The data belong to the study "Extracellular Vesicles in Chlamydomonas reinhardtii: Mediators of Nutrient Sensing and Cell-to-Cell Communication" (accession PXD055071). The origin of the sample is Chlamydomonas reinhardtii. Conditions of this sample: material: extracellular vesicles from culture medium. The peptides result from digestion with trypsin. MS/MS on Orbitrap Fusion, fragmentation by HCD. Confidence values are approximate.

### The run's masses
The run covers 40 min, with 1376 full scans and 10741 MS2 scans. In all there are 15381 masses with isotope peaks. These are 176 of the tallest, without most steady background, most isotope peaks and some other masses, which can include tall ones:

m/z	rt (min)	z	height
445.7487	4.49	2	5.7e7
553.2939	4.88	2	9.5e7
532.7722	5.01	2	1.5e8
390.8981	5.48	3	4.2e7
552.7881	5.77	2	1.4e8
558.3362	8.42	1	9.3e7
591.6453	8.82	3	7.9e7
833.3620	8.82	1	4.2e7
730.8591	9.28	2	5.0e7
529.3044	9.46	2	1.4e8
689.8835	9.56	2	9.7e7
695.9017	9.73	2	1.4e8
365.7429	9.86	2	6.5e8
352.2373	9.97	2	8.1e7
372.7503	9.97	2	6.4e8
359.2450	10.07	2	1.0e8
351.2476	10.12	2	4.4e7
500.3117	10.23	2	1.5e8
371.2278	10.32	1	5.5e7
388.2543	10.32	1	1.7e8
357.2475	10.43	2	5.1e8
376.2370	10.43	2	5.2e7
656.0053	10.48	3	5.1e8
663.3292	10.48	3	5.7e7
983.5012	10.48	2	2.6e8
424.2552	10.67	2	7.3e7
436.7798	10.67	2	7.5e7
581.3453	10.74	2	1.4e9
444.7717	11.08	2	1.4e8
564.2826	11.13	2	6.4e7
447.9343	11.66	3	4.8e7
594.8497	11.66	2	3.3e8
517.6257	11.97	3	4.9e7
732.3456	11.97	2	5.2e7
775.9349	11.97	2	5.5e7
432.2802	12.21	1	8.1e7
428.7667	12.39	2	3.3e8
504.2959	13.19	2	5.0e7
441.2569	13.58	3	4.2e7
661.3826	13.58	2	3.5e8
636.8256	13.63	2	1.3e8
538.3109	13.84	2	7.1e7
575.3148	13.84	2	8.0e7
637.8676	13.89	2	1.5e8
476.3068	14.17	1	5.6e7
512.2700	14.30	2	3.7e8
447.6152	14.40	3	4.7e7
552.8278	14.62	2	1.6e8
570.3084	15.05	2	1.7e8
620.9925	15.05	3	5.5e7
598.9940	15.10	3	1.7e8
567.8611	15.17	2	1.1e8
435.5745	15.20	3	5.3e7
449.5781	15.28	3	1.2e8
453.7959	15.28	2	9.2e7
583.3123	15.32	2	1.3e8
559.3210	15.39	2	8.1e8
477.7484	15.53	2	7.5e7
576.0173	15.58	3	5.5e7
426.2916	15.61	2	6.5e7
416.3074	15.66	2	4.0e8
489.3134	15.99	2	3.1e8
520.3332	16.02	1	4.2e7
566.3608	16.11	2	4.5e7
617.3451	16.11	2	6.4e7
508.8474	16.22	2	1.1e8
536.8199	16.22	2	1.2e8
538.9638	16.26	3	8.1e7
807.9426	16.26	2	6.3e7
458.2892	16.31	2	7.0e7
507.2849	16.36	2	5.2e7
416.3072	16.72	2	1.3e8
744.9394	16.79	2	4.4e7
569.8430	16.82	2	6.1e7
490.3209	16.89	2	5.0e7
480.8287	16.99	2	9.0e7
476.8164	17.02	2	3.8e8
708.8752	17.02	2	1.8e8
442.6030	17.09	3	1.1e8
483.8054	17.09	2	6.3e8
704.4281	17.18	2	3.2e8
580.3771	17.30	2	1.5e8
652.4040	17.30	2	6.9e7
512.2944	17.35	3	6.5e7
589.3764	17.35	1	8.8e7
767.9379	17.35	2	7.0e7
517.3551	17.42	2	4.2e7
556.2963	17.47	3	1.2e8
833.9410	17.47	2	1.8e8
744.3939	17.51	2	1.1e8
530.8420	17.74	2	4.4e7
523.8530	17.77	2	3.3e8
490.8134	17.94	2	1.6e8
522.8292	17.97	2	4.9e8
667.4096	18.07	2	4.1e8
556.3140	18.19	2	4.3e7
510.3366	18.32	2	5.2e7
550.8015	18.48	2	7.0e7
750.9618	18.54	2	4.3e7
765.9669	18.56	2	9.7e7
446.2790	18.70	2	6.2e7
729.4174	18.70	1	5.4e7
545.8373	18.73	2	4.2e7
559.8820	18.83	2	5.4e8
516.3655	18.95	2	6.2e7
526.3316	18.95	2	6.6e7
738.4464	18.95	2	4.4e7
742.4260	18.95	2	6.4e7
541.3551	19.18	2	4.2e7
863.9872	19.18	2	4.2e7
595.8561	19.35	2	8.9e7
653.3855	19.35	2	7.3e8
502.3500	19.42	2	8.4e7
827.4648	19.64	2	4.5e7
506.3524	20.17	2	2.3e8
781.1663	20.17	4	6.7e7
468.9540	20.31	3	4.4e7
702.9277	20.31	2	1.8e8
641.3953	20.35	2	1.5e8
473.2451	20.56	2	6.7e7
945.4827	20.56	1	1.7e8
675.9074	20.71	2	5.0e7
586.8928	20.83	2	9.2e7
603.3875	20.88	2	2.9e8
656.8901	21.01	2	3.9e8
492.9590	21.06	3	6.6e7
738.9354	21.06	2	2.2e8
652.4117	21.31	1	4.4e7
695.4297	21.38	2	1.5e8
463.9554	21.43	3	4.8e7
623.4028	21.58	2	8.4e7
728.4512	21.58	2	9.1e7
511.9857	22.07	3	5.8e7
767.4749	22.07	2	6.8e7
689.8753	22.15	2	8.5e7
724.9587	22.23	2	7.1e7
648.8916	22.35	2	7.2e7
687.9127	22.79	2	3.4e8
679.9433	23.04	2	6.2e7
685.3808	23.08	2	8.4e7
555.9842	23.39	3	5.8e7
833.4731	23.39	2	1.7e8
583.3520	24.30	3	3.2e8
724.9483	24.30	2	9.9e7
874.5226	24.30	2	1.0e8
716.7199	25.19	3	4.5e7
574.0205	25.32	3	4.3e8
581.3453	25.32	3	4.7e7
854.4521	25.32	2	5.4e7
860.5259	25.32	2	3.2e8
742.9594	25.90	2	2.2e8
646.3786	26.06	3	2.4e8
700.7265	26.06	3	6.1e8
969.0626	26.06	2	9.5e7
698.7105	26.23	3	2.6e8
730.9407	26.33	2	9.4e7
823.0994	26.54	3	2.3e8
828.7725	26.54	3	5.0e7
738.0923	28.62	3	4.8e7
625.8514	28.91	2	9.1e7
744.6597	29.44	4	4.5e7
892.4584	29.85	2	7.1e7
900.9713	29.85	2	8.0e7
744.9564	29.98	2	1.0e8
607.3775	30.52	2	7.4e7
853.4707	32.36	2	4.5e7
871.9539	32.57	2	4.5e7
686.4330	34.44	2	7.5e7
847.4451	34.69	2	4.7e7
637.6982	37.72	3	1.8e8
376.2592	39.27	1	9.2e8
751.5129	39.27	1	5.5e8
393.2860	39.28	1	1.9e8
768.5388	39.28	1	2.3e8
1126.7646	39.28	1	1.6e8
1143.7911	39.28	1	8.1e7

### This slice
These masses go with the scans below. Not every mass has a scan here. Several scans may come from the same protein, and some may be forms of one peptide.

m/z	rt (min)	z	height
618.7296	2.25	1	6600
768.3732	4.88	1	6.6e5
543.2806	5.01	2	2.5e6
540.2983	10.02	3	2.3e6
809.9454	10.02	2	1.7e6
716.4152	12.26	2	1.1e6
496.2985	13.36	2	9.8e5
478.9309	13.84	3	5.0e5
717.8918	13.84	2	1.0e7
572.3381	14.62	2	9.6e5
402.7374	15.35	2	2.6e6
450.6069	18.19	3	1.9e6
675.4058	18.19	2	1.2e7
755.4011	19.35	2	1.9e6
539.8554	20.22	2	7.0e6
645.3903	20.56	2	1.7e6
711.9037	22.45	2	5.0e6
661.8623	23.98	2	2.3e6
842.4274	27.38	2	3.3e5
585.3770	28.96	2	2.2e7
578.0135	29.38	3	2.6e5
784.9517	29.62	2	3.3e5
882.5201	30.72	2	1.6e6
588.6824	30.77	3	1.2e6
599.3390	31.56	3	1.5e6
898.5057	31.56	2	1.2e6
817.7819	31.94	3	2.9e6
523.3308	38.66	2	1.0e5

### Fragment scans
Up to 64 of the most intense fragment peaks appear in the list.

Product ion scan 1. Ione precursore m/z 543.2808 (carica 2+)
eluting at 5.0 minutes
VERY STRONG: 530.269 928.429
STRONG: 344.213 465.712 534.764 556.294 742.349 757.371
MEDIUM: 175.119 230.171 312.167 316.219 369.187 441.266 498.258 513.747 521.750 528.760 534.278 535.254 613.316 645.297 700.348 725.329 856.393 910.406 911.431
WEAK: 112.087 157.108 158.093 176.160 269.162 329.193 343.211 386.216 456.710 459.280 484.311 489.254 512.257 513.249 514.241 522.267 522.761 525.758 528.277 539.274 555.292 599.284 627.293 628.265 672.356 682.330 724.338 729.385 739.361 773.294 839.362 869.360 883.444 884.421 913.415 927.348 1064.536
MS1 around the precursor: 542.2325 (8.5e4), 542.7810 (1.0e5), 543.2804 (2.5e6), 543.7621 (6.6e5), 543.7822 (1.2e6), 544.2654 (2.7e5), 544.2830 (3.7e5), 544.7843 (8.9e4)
Possible identities:
1. [TMT6plex]-NPN[Deamidated]GSGPGR, probability 99%
Peak annotations: R-NH3 immonium 112.087; y1-H2O+ 157.108; y1-NH3+ 158.093; y1+ 175.119; intact tag 230.171; y3-NH3+ 312.167; a1+ 316.219; y3+ 329.193; b1+ 344.213; y4-NH3+ 369.187; y4+ 386.216; b2+ 441.266; y6-H2O+ 512.257; y6+ 530.269; parent-H2O++ 534.278; parent-NH3++ 534.764; b3+ 556.294; b4+ 613.316; y7-NH3+ 628.265; y7+ 645.297; a5+ 672.356; b5+ 700.348; y8-H2O+ 724.338; y8-NH3+ 725.329; b6-H2O+ 739.361; y8+ 742.349; b6+ 757.371

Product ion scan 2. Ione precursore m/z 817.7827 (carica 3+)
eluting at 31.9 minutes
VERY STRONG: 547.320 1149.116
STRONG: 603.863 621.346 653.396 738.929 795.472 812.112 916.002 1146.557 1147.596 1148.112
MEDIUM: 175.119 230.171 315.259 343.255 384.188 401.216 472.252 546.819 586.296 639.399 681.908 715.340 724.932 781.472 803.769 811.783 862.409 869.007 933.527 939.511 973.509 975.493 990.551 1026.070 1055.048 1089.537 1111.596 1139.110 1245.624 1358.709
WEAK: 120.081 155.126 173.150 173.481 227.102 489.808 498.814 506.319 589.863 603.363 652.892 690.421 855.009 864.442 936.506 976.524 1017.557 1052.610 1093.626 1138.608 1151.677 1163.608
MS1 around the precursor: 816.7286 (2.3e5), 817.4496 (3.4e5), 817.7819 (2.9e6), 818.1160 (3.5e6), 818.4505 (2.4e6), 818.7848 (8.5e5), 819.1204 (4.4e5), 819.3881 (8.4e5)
Possible identities:
1. [TMT6plex]-LYDK[TMT6plex]DLVGNLFENAPER, probability 99%
Peak annotations: F immonium 120.081; y1+ 175.119; internal PE 227.102; intact tag 230.171; a1+ 315.259; b1+ 343.255; y3-NH3+ 384.188; y3+ 401.216; y4+ 472.252; b4++ 489.808; b2+ 506.319; b5++ 547.320; y5+ 586.296; b6++ 603.863; b3+ 621.346; b7++ 653.396; b8++ 681.908; y6+ 715.340; b9++ 738.929; b10++ 795.472; parent-H2O+++ 811.783; parent-NH3+++ 812.112; y7+ 862.409; b11++ 869.007; y14++ 916.002; b12++ 933.527; y15++ 973.509; y8+ 975.493; b13++ 990.551; b14-NH3++ 1017.557; b14++ 1026.070; y16++ 1055.048; y9+ 1089.537; b5+ 1093.626; b16++ 1139.110; y10+ 1146.557; y11+ 1245.624; y12+ 1358.709

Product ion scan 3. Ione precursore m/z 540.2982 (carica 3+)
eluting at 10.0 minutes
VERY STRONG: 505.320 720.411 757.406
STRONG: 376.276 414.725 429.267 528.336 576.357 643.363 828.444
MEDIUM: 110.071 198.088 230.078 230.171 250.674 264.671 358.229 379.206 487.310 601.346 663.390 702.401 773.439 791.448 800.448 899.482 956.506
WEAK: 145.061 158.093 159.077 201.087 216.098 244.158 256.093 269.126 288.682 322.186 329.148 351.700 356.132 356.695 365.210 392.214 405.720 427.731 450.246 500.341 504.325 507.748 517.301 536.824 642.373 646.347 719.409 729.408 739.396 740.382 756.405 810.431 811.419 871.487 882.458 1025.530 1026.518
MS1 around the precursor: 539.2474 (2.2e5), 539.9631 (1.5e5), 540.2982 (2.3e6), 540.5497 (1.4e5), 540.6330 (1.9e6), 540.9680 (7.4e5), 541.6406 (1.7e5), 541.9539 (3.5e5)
Possible identities:
1. [TMT6plex]-QAVDNAAGSAEK[TMT6plex], probability 99%
Peak annotations: internal GS 145.061; internal SA 159.077; internal AGS-H2O 198.088; internal AE 201.087; internal AGS 216.098; internal DN 230.078; intact tag 230.171; y2-H2O++ 244.158; y3++ 288.682; internal VDN 329.148; y5-H2O++ 351.700; b1+ 358.229; y1+ 376.276; b2+ 429.267; y2-H2O+ 487.310; a3+ 500.341; y2+ 505.320; b3+ 528.336; y3+ 576.357; b4+ 643.363; y4+ 663.390; y5-H2O+ 702.401; y5+ 720.411; a5+ 729.408; b5-H2O+ 739.396; b5-NH3+ 740.382; b5+ 757.406; y6-H2O+ 773.439; y6+ 791.448; a6+ 800.448; b6-H2O+ 810.431; b6-NH3+ 811.419; b6+ 828.444; a7+ 871.487; b7-NH3+ 882.458; b7+ 899.482; b8+ 956.506; b9-H2O+ 1025.530; b9-NH3+ 1026.518

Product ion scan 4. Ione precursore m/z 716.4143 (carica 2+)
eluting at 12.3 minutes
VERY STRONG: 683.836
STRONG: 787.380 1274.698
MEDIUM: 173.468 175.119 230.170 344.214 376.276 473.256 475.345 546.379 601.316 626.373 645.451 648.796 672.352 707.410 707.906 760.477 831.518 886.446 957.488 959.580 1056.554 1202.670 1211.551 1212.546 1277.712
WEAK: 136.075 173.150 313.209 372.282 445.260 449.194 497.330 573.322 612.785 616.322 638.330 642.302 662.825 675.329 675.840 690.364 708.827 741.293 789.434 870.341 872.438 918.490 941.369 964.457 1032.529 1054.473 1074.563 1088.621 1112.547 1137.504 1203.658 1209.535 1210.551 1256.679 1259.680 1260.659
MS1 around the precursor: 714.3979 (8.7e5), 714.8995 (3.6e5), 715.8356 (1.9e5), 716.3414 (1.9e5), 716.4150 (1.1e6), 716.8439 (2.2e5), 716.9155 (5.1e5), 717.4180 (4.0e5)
Possible identities:
1. [TMT6plex]-NEQADVAVK[TMT6plex], probability 99%
Peak annotations: intact tag 230.170; b1+ 344.214; y1+ 376.276; a2+ 445.260; b2+ 473.256; y2+ 475.345; y3+ 546.379; a3+ 573.322; b3+ 601.316; y4+ 645.451; b4+ 672.352; parent-H2O++ 707.410; parent-NH3++ 707.906; y5+ 760.477; b5+ 787.380; y6+ 831.518; b6+ 886.446; b7+ 957.488; y7+ 959.580; b8+ 1056.554; y8+ 1088.621

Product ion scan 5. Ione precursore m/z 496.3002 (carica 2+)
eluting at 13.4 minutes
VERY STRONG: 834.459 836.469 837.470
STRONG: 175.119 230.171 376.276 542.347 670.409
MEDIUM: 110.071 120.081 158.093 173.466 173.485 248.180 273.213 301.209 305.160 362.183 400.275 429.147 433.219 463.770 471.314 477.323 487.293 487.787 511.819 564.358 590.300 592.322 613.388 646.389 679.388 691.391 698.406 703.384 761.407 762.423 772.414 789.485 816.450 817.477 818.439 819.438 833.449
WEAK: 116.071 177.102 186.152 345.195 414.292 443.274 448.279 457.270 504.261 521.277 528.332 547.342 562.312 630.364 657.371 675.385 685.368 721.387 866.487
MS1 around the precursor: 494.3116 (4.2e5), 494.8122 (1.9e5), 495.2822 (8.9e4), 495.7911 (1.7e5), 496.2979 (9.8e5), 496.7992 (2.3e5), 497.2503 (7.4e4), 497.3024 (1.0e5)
Possible identities:
1. [TMT6plex]-AVAAAGFR, probability 95%
Peak annotations: F immonium 120.081; y1-NH3+ 158.093; y1+ 175.119; intact tag 230.171; a1+ 273.213; b1+ 301.209; y2-NH3+ 305.160; y3-NH3+ 362.183; b2+ 400.275; y4-NH3+ 433.219; b3+ 471.314; parent-H2O++ 487.293; parent-NH3++ 487.787; y5-NH3+ 504.261; y5+ 521.277; b4+ 542.347; y6+ 592.322; b5+ 613.388; b6+ 670.409; y7+ 691.391; a7+ 789.485; b7+ 817.477

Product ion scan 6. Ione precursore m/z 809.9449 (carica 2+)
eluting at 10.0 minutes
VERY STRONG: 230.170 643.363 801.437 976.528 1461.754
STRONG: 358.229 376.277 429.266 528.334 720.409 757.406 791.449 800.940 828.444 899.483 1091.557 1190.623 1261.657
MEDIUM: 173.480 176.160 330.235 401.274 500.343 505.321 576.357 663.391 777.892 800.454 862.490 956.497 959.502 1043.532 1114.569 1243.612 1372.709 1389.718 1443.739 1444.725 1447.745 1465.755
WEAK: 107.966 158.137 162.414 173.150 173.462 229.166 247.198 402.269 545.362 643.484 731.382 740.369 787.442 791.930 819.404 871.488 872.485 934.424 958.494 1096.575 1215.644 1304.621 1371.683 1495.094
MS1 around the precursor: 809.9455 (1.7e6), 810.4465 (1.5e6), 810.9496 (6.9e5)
The same neutral mass as scan 3, at another charge and at about the same time. Shared peaks include that scan's b7+, b8+, y1+, y2+, y3+, y4+, y5+ and y6+.
Possible identities:
1. [TMT6plex]-QAVDNAAGSAEK[TMT6plex], probability 99%
Peak annotations: intact tag 230.170; a1+ 330.235; b1+ 358.229; y1+ 376.277; a2+ 401.274; b2+ 429.266; a3+ 500.343; y2+ 505.321; b3+ 528.334; y3+ 576.357; b4+ 643.363; y4+ 663.391; y5+ 720.409; b5+ 757.406; y6+ 791.449; parent-H2O++ 800.940; parent-NH3++ 801.437; b6+ 828.444; y7+ 862.490; a7+ 871.488; b7+ 899.483; b8+ 956.497; y8-NH3+ 959.502; y8+ 976.528; b9+ 1043.532; y9+ 1091.557; b10+ 1114.569; y10+ 1190.623; b11+ 1243.612; y11+ 1261.657

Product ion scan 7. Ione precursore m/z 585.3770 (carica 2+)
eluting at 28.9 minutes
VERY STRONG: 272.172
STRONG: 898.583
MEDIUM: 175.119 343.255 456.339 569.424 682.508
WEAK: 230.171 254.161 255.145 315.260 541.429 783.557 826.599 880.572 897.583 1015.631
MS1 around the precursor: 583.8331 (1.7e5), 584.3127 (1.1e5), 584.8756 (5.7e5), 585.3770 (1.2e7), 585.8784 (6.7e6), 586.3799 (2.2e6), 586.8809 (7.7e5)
Possible identities:
1. [TMT6plex]-LLILTDPR, probability 99%
Peak annotations: y1+ 175.119; intact tag 230.171; y2-H2O+ 254.161; y2-NH3+ 255.145; y2+ 272.172; a1+ 315.260; b1+ 343.255; b2+ 456.339; a3+ 541.429; b3+ 569.424; b4+ 682.508; b5+ 783.557; b6-H2O+ 880.572; b6+ 898.583

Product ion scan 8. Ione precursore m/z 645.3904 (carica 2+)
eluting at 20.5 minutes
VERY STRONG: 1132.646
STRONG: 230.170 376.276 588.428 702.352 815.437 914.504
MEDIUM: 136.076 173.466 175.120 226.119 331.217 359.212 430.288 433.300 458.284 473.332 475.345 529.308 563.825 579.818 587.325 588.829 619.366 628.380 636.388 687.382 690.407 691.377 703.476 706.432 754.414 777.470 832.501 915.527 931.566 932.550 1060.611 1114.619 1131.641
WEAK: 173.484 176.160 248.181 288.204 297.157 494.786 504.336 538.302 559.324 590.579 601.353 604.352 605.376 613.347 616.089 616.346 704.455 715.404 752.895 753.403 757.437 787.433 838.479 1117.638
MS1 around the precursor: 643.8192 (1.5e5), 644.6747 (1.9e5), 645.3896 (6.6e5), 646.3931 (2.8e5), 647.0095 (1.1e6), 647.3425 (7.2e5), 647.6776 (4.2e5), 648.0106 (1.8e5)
Possible identities:
1. [TMT6plex]-EVEDLVK[TMT6plex], probability 99%
Peak annotations: intact tag 230.170; a1+ 331.217; b1+ 359.212; y1+ 376.276; a2+ 430.288; b2+ 458.284; y2+ 475.345; a3+ 559.324; b3+ 587.325; y3+ 588.428; parent-H2O++ 636.388; b4+ 702.352; b5+ 815.437; y5+ 832.501; b6+ 914.504; y6+ 931.566

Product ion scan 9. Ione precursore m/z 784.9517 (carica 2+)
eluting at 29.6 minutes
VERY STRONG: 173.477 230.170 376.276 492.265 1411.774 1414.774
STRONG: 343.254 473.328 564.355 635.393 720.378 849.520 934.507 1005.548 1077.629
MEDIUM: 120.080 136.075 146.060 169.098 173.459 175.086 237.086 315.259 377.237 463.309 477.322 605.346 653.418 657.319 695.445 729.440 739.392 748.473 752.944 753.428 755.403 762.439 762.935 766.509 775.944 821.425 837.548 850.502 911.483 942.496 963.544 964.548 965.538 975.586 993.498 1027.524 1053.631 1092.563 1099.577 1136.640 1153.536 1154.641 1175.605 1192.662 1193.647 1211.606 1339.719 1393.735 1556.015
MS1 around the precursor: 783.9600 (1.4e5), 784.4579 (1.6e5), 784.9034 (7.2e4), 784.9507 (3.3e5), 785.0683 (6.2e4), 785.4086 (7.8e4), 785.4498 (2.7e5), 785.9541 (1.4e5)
Possible identities:
1. [TMT6plex]-FDLN[Deamidated]TLASTK[TMT6plex], probability 99%
Peak annotations: F immonium 120.080; intact tag 230.170; y1+ 376.276; b1+ 377.237; y2+ 477.322; b2+ 492.265; y3+ 564.355; b3+ 605.346; y4+ 635.393; b4+ 720.378; y5+ 748.473; parent-H2O++ 775.944; b5+ 821.425; y6+ 849.520; b6+ 934.507; y7+ 964.548; b7+ 1005.548; y8+ 1077.629; b8+ 1092.563; b9-H2O+ 1175.605; y9+ 1192.662

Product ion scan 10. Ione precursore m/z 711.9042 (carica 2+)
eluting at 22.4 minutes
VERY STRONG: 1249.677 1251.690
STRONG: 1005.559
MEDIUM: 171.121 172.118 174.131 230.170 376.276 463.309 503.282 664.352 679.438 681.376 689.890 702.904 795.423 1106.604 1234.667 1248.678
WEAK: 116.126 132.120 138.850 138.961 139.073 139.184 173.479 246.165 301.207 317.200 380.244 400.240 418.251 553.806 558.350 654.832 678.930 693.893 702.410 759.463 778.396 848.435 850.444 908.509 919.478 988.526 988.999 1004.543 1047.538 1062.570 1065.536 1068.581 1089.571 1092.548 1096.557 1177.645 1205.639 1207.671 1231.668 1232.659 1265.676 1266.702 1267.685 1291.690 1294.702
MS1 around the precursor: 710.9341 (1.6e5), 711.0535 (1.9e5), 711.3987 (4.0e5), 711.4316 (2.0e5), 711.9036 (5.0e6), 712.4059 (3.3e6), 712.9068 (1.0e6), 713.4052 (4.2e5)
Possible identities:
1. [TMT6plex]-GLASYYYK[TMT6plex], probability 45%
Peak annotations: intact tag 230.170; y1+ 376.276; b4+ 558.350; y3+ 702.410; parent-H2O++ 702.904; y4-NH3+ 848.435; b7+ 1047.538

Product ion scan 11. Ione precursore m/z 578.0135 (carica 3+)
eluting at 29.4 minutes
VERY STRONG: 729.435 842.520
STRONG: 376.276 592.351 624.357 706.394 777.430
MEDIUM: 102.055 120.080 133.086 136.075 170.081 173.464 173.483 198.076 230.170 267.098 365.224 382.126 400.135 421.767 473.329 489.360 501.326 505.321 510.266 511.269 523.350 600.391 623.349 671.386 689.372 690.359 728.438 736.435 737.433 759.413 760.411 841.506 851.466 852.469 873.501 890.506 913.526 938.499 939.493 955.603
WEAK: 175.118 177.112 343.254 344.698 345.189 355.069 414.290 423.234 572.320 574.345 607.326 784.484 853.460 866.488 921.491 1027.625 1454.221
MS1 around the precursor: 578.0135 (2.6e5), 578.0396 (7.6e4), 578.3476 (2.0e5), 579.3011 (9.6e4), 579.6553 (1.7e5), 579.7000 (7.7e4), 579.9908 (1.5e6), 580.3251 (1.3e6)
Possible identities:
1. [TMT6plex]-IASVELLANSEK[TMT6plex], probability 99%
Peak annotations: E immonium 102.055; intact tag 230.170; b1+ 343.254; y4-H2O++ 344.698; y4-NH3++ 345.189; y1+ 376.276; b2+ 414.290; a3+ 473.329; b3+ 501.326; y2+ 505.321; y3-H2O+ 574.345; y3+ 592.351; b4+ 600.391; y4-NH3+ 689.372; y4+ 706.394; b5+ 729.435; y5-H2O+ 759.413; y5-NH3+ 760.411; y5+ 777.430; b6+ 842.520; b7+ 955.603

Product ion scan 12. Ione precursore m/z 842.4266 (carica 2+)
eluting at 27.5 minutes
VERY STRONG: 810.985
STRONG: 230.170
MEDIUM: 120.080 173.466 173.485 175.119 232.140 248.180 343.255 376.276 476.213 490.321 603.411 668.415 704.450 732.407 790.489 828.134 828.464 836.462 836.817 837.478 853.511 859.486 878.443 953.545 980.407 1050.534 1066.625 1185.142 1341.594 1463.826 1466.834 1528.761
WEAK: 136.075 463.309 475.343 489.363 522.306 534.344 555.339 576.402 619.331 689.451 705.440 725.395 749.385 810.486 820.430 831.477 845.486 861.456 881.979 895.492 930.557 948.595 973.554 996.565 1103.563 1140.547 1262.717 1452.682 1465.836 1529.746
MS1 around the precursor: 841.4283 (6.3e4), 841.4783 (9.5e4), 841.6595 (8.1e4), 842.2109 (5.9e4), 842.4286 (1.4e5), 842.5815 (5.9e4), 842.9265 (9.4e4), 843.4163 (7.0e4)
Possible identities:
1. [TMT6plex]-LFLTPEYN[Deamidated]EDGR, probability 95%
Peak annotations: F immonium 120.080; Y immonium 136.075; y1+ 175.119; intact tag 230.170; y2+ 232.140; b1+ 343.255; y4+ 476.213; b2+ 490.321; b3+ 603.411; b4+ 704.450; b6+ 930.557; y8+ 980.407; y11+ 1341.594; b10+ 1452.682

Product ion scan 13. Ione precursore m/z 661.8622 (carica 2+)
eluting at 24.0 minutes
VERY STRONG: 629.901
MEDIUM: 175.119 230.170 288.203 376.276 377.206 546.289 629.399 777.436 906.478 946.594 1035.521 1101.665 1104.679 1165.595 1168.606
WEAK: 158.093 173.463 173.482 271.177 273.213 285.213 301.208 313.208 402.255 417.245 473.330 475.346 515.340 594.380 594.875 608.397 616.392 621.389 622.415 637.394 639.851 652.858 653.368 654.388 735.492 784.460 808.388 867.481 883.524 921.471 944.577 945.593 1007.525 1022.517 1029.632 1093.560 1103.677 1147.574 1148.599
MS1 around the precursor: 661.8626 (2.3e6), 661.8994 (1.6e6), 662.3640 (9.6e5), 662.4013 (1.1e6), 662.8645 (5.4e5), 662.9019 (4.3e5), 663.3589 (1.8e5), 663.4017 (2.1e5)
Possible identities:
1. [TMT6plex]-ATLFDEEIR, probability 99%
Peak annotations: y1-NH3+ 158.093; y1+ 175.119; intact tag 230.170; y2-NH3+ 271.177; a1+ 273.213; y2+ 288.203; b1+ 301.208; b2+ 402.255; y3+ 417.245; b3+ 515.340; y4+ 546.289; parent-H2O++ 652.858; b5+ 777.436; y6+ 808.388; b6+ 906.478; y7+ 921.471; a7+ 1007.525; y8+ 1022.517; b7+ 1035.521; b8+ 1148.599

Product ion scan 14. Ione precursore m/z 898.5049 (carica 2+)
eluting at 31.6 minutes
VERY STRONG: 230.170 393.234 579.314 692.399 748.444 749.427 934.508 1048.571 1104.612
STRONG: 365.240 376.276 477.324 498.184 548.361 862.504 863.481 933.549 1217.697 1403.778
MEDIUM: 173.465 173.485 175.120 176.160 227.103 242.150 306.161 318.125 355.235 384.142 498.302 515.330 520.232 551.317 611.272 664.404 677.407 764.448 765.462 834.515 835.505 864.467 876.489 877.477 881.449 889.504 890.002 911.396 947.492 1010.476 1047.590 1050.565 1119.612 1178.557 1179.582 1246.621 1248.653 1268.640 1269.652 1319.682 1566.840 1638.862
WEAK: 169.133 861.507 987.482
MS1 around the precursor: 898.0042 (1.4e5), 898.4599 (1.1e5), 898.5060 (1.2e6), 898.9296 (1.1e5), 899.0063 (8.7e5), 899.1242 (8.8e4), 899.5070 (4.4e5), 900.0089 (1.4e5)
Possible identities:
1. [TMT6plex]-YWLGIADAEATK[TMT6plex], probability 99%
Peak annotations: intact tag 230.170; internal GIA 242.150; internal LGIA 355.235; a1+ 365.240; y1+ 376.276; b1+ 393.234; y2+ 477.324; y3+ 548.361; a2+ 551.317; b2+ 579.314; a3+ 664.404; y4+ 677.407; b3+ 692.399; y5+ 748.444; b4+ 749.427; a5+ 834.515; b5+ 862.504; parent-H2O++ 889.504; parent-H2O++ isotope 890.002; b6+ 933.549; y7+ 934.508; y8+ 1047.590; b7+ 1048.571; y9+ 1104.612; b8+ 1119.612; y10+ 1217.697; b9+ 1248.653; b10+ 1319.682; y11+ 1403.778

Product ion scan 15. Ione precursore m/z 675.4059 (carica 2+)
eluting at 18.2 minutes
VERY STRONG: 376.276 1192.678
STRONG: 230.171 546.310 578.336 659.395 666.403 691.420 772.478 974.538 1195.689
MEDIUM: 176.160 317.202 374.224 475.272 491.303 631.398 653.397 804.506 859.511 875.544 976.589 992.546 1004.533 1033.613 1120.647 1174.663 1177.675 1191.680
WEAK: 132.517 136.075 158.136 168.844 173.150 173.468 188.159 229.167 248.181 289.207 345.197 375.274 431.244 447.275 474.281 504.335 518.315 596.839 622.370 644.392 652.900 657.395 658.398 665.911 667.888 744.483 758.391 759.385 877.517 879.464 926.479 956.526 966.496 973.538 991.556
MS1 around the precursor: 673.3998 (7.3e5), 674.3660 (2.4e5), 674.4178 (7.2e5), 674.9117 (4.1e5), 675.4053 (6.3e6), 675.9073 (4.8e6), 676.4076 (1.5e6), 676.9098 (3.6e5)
Possible identities:
1. [TMT6plex]-SGTALLSDK[TMT6plex], probability 99%
Peak annotations: intact tag 230.171; a1+ 289.207; b1+ 317.202; b2+ 374.224; y1+ 376.276; a3+ 447.275; y2-NH3+ 474.281; b3+ 475.272; y2+ 491.303; a4+ 518.315; b4+ 546.310; y3+ 578.336; a5+ 631.398; b5+ 659.395; parent-H2O++ 666.403; y4+ 691.420; a6+ 744.483; b6+ 772.478; y5+ 804.506; b7+ 859.511; y6+ 875.544; b8-H2O+ 956.526; b8+ 974.538; y7+ 976.589; y8+ 1033.613

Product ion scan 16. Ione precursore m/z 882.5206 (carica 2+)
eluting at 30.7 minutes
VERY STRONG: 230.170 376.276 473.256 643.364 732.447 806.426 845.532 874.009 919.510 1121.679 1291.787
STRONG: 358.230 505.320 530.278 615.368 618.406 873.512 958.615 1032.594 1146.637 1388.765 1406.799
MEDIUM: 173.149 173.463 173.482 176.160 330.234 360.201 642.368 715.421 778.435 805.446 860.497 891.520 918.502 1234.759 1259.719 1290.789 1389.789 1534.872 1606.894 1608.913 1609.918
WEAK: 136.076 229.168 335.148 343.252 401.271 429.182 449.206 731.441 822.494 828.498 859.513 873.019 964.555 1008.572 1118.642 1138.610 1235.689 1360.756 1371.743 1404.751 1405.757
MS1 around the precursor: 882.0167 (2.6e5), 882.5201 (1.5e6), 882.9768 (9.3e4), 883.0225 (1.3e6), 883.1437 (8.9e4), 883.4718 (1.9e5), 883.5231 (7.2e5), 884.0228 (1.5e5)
Possible identities:
1. [TMT6plex]-QDGIYIINLEK[TMT6plex], probability 99%
Peak annotations: Y immonium 136.076; intact tag 230.170; a1+ 330.234; b1+ 358.230; y1+ 376.276; internal DGIY 449.206; b2+ 473.256; y2+ 505.320; b3+ 530.278; a4+ 615.368; y3+ 618.406; b4+ 643.364; y4-NH3+ 715.421; y4+ 732.447; a5+ 778.435; b5+ 806.426; y5-NH3+ 828.498; y5+ 845.532; parent-H2O++ 873.512; parent-NH3++ 874.009; a6+ 891.520; b6+ 919.510; y6+ 958.615; b7+ 1032.594; a8+ 1118.642; y7+ 1121.679; b8+ 1146.637; y8+ 1234.759; b9+ 1259.719; y9+ 1291.787; b10-NH3+ 1371.743; b10+ 1388.765; y10-NH3+ 1389.789; y10+ 1406.799

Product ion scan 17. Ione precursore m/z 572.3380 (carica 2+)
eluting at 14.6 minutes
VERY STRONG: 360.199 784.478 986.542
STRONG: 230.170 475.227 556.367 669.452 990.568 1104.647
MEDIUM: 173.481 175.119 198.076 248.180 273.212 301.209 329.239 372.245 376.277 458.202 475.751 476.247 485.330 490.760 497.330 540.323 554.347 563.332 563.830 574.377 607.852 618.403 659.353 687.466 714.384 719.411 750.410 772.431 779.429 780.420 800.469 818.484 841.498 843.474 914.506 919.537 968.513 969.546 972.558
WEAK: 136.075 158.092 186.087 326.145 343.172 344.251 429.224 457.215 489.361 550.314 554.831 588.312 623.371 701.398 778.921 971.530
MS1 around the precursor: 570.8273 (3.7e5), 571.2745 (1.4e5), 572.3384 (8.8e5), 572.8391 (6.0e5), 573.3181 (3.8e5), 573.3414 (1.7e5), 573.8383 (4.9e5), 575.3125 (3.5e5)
Possible identities:
1. [TMT6plex]-AALALN[Deamidated]GQR, probability 99%
Peak annotations: y1-NH3+ 158.092; y1+ 175.119; internal GQ 186.087; intact tag 230.170; a1+ 273.212; b1+ 301.209; y3-NH3+ 343.172; a2+ 344.251; y3+ 360.199; b2+ 372.245; y4-H2O+ 457.215; y4-NH3+ 458.202; y4+ 475.227; b3+ 485.330; b4+ 556.367; parent-H2O++ 563.332; parent-NH3++ 563.830; y5+ 588.312; y6+ 659.353; b5+ 669.452; y7+ 772.431; b6+ 784.478; b7+ 841.498; y8+ 843.474

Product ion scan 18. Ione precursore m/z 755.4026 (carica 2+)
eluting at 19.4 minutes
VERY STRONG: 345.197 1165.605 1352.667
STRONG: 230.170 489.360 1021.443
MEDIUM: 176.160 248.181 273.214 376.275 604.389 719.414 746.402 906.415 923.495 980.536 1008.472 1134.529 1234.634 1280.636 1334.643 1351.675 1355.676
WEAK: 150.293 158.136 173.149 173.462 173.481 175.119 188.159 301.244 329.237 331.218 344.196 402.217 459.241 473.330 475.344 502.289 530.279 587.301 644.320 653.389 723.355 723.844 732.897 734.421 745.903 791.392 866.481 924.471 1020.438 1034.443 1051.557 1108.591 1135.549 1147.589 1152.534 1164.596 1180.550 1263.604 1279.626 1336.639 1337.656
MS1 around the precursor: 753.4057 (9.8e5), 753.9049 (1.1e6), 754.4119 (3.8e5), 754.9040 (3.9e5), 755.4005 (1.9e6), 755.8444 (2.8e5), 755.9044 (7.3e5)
Possible identities:
1. [TMT6plex]-N[Deamidated]GGAGGFDDLK[TMT6plex], probability 99%
Peak annotations: intact tag 230.170; b1+ 345.197; y1+ 376.275; b2+ 402.217; b3+ 459.241; y2+ 489.360; b4+ 530.279; b5+ 587.301; y3+ 604.389; b6+ 644.320; y4+ 719.414; parent-H2O++ 746.402; b7+ 791.392; y5+ 866.481; b8+ 906.415; y6+ 923.495; y7+ 980.536; b9+ 1021.443; y8+ 1051.557; y9+ 1108.591; b10+ 1134.529; y10-H2O+ 1147.589; y10+ 1165.605

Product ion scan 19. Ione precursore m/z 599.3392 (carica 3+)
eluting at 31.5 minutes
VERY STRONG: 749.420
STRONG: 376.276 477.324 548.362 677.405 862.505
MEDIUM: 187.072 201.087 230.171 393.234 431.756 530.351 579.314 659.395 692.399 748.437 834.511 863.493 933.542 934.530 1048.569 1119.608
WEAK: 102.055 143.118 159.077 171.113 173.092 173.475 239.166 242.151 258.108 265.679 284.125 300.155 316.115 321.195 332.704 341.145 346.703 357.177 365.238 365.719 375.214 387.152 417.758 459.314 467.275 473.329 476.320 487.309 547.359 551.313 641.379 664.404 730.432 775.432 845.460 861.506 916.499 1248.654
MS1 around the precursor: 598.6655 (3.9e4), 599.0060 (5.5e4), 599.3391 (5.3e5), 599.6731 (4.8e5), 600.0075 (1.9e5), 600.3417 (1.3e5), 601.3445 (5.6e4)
Same neutral mass as scan 14, in a different charge state and at about the same time. The peaks in common include scan 14's b7+, b8+, b9+, y1+, y2+, y3+, y4+ and y5+.
Possible identities:
1. [TMT6plex]-YWLGIADAEATK[TMT6plex], probability 99%
Peak annotations: E immonium 102.055; internal LG-CO 143.118; internal AD-CO 159.077; internal LG 171.113; internal AT 173.092; internal AD 187.072; internal AE 201.087; intact tag 230.171; y2++ 239.166; internal GIA 242.151; internal ADA 258.108; y3-H2O++ 265.679; internal IAD 300.155; internal DAE 316.115; internal GIAD 357.177; a1+ 365.238; y5-H2O++ 365.719; y1+ 376.276; internal ADAE 387.152; b1+ 393.234; y2-H2O+ 459.314; y2+ 477.324; y3-H2O+ 530.351; y3+ 548.362; b2+ 579.314; y4-H2O+ 659.395; a3+ 664.404; y4+ 677.405; b3+ 692.399; y5-H2O+ 730.432; y5+ 748.437; b4+ 749.420; a5+ 834.511; y6-H2O+ 845.460; b5+ 862.505; y7-H2O+ 916.499; b6+ 933.542; b7+ 1048.569; b8+ 1119.608; b9+ 1248.654

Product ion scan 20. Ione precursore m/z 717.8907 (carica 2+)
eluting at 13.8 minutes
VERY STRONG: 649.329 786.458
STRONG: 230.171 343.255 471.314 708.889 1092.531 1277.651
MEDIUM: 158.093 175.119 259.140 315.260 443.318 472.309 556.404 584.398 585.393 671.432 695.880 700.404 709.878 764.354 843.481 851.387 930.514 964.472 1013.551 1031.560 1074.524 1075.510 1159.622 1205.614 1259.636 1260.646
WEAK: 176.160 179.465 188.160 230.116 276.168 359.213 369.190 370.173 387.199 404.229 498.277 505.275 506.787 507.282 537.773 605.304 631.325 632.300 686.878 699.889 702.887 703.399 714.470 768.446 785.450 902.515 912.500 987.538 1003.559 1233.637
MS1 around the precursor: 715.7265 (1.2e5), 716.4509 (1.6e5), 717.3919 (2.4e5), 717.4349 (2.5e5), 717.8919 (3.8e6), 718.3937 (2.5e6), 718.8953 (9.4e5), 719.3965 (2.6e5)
Possible identities:
1. [TMT6plex]-LQLSDGSTQTR, probability 99%
Peak annotations: y1-NH3+ 158.093; y1+ 175.119; internal TQ 230.116; intact tag 230.171; y2-NH3+ 259.140; y2+ 276.168; a1+ 315.260; b1+ 343.255; y3-NH3+ 387.199; y3+ 404.229; a2+ 443.318; b2+ 471.314; y4+ 505.275; a3+ 556.404; b3+ 584.398; y6-NH3+ 632.300; y6+ 649.329; b4+ 671.432; parent-H2O++ 708.889; y7+ 764.354; b5-H2O+ 768.446; b5+ 786.458; b6+ 843.481; y8+ 851.387; a7+ 902.515; b7-H2O+ 912.500; b7+ 930.514; y9+ 964.472; a8+ 1003.559; b8-H2O+ 1013.551; b8+ 1031.560; y10-H2O+ 1074.524; y10-NH3+ 1075.510; y10+ 1092.531; b9+ 1159.622

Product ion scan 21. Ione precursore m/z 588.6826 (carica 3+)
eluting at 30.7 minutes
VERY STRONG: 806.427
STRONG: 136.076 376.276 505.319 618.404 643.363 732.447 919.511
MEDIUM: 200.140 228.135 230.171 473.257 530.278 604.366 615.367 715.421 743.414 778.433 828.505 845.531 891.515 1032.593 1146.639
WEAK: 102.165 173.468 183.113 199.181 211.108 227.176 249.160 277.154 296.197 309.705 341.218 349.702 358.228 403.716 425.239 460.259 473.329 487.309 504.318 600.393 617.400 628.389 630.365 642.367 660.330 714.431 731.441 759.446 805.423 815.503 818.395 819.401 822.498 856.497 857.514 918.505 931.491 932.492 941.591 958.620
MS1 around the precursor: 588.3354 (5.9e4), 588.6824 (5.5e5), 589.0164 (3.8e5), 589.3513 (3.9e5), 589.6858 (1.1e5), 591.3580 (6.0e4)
The same neutral mass as scan 16, in a different charge state and at about the same time. The peaks in common include that scan's b7+, b8+, y1+, y2+, y3+, y4+, y5+ and y6+.
Possible identities:
1. [TMT6plex]-QDGIYIINLEK[TMT6plex], probability 99%
Peak annotations: Y immonium 136.076; internal II-CO 199.181; internal IN-CO 200.140; internal II 227.176; internal IN 228.135; intact tag 230.171; internal IY-CO 249.160; internal IY 277.154; y3++ 309.705; internal IIN 341.218; b1+ 358.228; y1+ 376.276; b2+ 473.257; y2-H2O+ 487.309; y2+ 505.319; b3+ 530.278; y3-H2O+ 600.393; a4+ 615.367; y3+ 618.404; b4+ 643.363; y4-H2O+ 714.431; y4-NH3+ 715.421; y4+ 732.447; a5+ 778.433; b5+ 806.427; y5-NH3+ 828.505; y5+ 845.531; a6+ 891.515; b6+ 919.511; y6-NH3+ 941.591; y6+ 958.620; b7+ 1032.593; b8+ 1146.639

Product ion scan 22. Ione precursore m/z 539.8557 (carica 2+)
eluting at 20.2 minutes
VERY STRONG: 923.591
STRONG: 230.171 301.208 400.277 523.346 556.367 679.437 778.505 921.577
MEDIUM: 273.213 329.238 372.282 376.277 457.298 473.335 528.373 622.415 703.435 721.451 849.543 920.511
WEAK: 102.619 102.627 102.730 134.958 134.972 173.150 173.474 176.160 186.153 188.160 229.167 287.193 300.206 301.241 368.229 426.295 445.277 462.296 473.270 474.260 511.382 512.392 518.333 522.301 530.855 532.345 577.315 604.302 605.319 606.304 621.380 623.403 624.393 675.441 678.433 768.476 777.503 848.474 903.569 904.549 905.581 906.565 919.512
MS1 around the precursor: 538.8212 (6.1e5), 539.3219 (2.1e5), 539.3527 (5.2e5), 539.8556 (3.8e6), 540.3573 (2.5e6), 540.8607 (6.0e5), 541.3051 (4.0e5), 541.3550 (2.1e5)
Possible identities: no confident match

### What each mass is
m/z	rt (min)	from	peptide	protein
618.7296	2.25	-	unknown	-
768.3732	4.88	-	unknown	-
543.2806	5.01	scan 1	[TMT6plex]-NPN[Deamidated]GSGPGR	C-type lectin domain-containing protein (A0A2K3D619)
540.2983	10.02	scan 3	[TMT6plex]-QAVDNAAGSAEK[TMT6plex]	Uncharacterized protein (A0A2K3E057)
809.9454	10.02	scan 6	[TMT6plex]-QAVDNAAGSAEK[TMT6plex]	Uncharacterized protein (A0A2K3E057)
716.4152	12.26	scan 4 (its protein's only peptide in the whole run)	[TMT6plex]-NEQADVAVK[TMT6plex]	Single-stranded DNA binding protein Ssb-like OB fold domain-containing protein (A8IX19) (rests on one peptide)
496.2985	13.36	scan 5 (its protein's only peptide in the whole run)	[TMT6plex]-AVAAAGFR	Uncharacterized protein (A0A2K3DCU6) (rests on one peptide)
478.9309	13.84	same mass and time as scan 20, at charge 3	[TMT6plex]-LQLSDGSTQTR	C-type lectin domain-containing protein (A0A2K3D619)
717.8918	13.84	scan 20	[TMT6plex]-LQLSDGSTQTR	C-type lectin domain-containing protein (A0A2K3D619)
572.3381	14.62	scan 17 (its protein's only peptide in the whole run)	[TMT6plex]-AALALN[Deamidated]GQR	RRM domain-containing protein (A0A2K3CTF1) (rests on one peptide)
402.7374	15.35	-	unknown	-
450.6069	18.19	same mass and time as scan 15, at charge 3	[TMT6plex]-SGTALLSDK[TMT6plex]	Golgi apparatus protein 1 (A0A2K3D338)
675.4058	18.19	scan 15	[TMT6plex]-SGTALLSDK[TMT6plex]	Golgi apparatus protein 1 (A0A2K3D338)
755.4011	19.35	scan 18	[TMT6plex]-N[Deamidated]GGAGGFDDLK[TMT6plex]	Uncharacterized protein (A0A2K3E057)
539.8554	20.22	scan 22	unknown	-
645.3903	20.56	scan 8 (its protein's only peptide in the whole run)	[TMT6plex]-EVEDLVK[TMT6plex]	Uncharacterized protein (A8JA22) (rests on one peptide)
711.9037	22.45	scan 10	[TMT6plex]-GLASYYYK[TMT6plex] (only a guess)	26S proteasome non-ATPase regulatory subunit 2 homolog (A0A2K3CVU3), if the peptide is right
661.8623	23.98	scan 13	[TMT6plex]-ATLFDEEIR	Golgi apparatus protein 1 (A0A2K3D338)
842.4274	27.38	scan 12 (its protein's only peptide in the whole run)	[TMT6plex]-LFLTPEYN[Deamidated]EDGR	Calpain catalytic domain-containing protein (A0A2K3CQR8) (rests on one peptide)
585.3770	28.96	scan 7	[TMT6plex]-LLILTDPR	CHLREDRAFT_126059
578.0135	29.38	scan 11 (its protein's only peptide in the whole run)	[TMT6plex]-IASVELLANSEK[TMT6plex]	tRNA-binding domain-containing protein (A0A2K3DJL0) (rests on one peptide)
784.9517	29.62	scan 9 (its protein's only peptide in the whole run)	[TMT6plex]-FDLN[Deamidated]TLASTK[TMT6plex]	PSBQ (rests on one peptide)
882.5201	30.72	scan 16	[TMT6plex]-QDGIYIINLEK[TMT6plex]	CHLREDRAFT_126059
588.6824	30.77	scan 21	[TMT6plex]-QDGIYIINLEK[TMT6plex]	CHLREDRAFT_126059
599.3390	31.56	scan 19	[TMT6plex]-YWLGIADAEATK[TMT6plex]	C-type lectin domain-containing protein (A0A2K3D619)
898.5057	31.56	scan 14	[TMT6plex]-YWLGIADAEATK[TMT6plex]	C-type lectin domain-containing protein (A0A2K3D619)
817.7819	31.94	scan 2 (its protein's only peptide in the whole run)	[TMT6plex]-LYDK[TMT6plex]DLVGNLFENAPER	Large ribosomal subunit protein bL17c (A8I3M4) (rests on one peptide)
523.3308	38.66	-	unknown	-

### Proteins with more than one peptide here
- Scans 1, 14, 19 and 20: 3 peptides of C-type lectin domain-containing protein (CHLRE_12g552300v5, A0A2K3D619). These scans cover residues 114-124, 610-618 and 621-632 of its 701 residues.
- Scans 3, 6 and 18: 2 peptides of Uncharacterized protein (CHLRE_02g075400v5, A0A2K3E057). These scans cover residues 121-131 and 154-165 of its 219 residues.
- Scans 7, 16 and 21: 2 peptides of Small ribosomal subunit protein uS2 (CHLREDRAFT_126059, A8IB25). These scans cover residues 38-48 and 116-123 of its 279 residues.
- Scans 13 and 15: 2 peptides of Golgi apparatus protein 1 (CHLRE_12g503500v5, A0A2K3D338). These scans cover residues 416-424 and 779-787 of its 888 residues.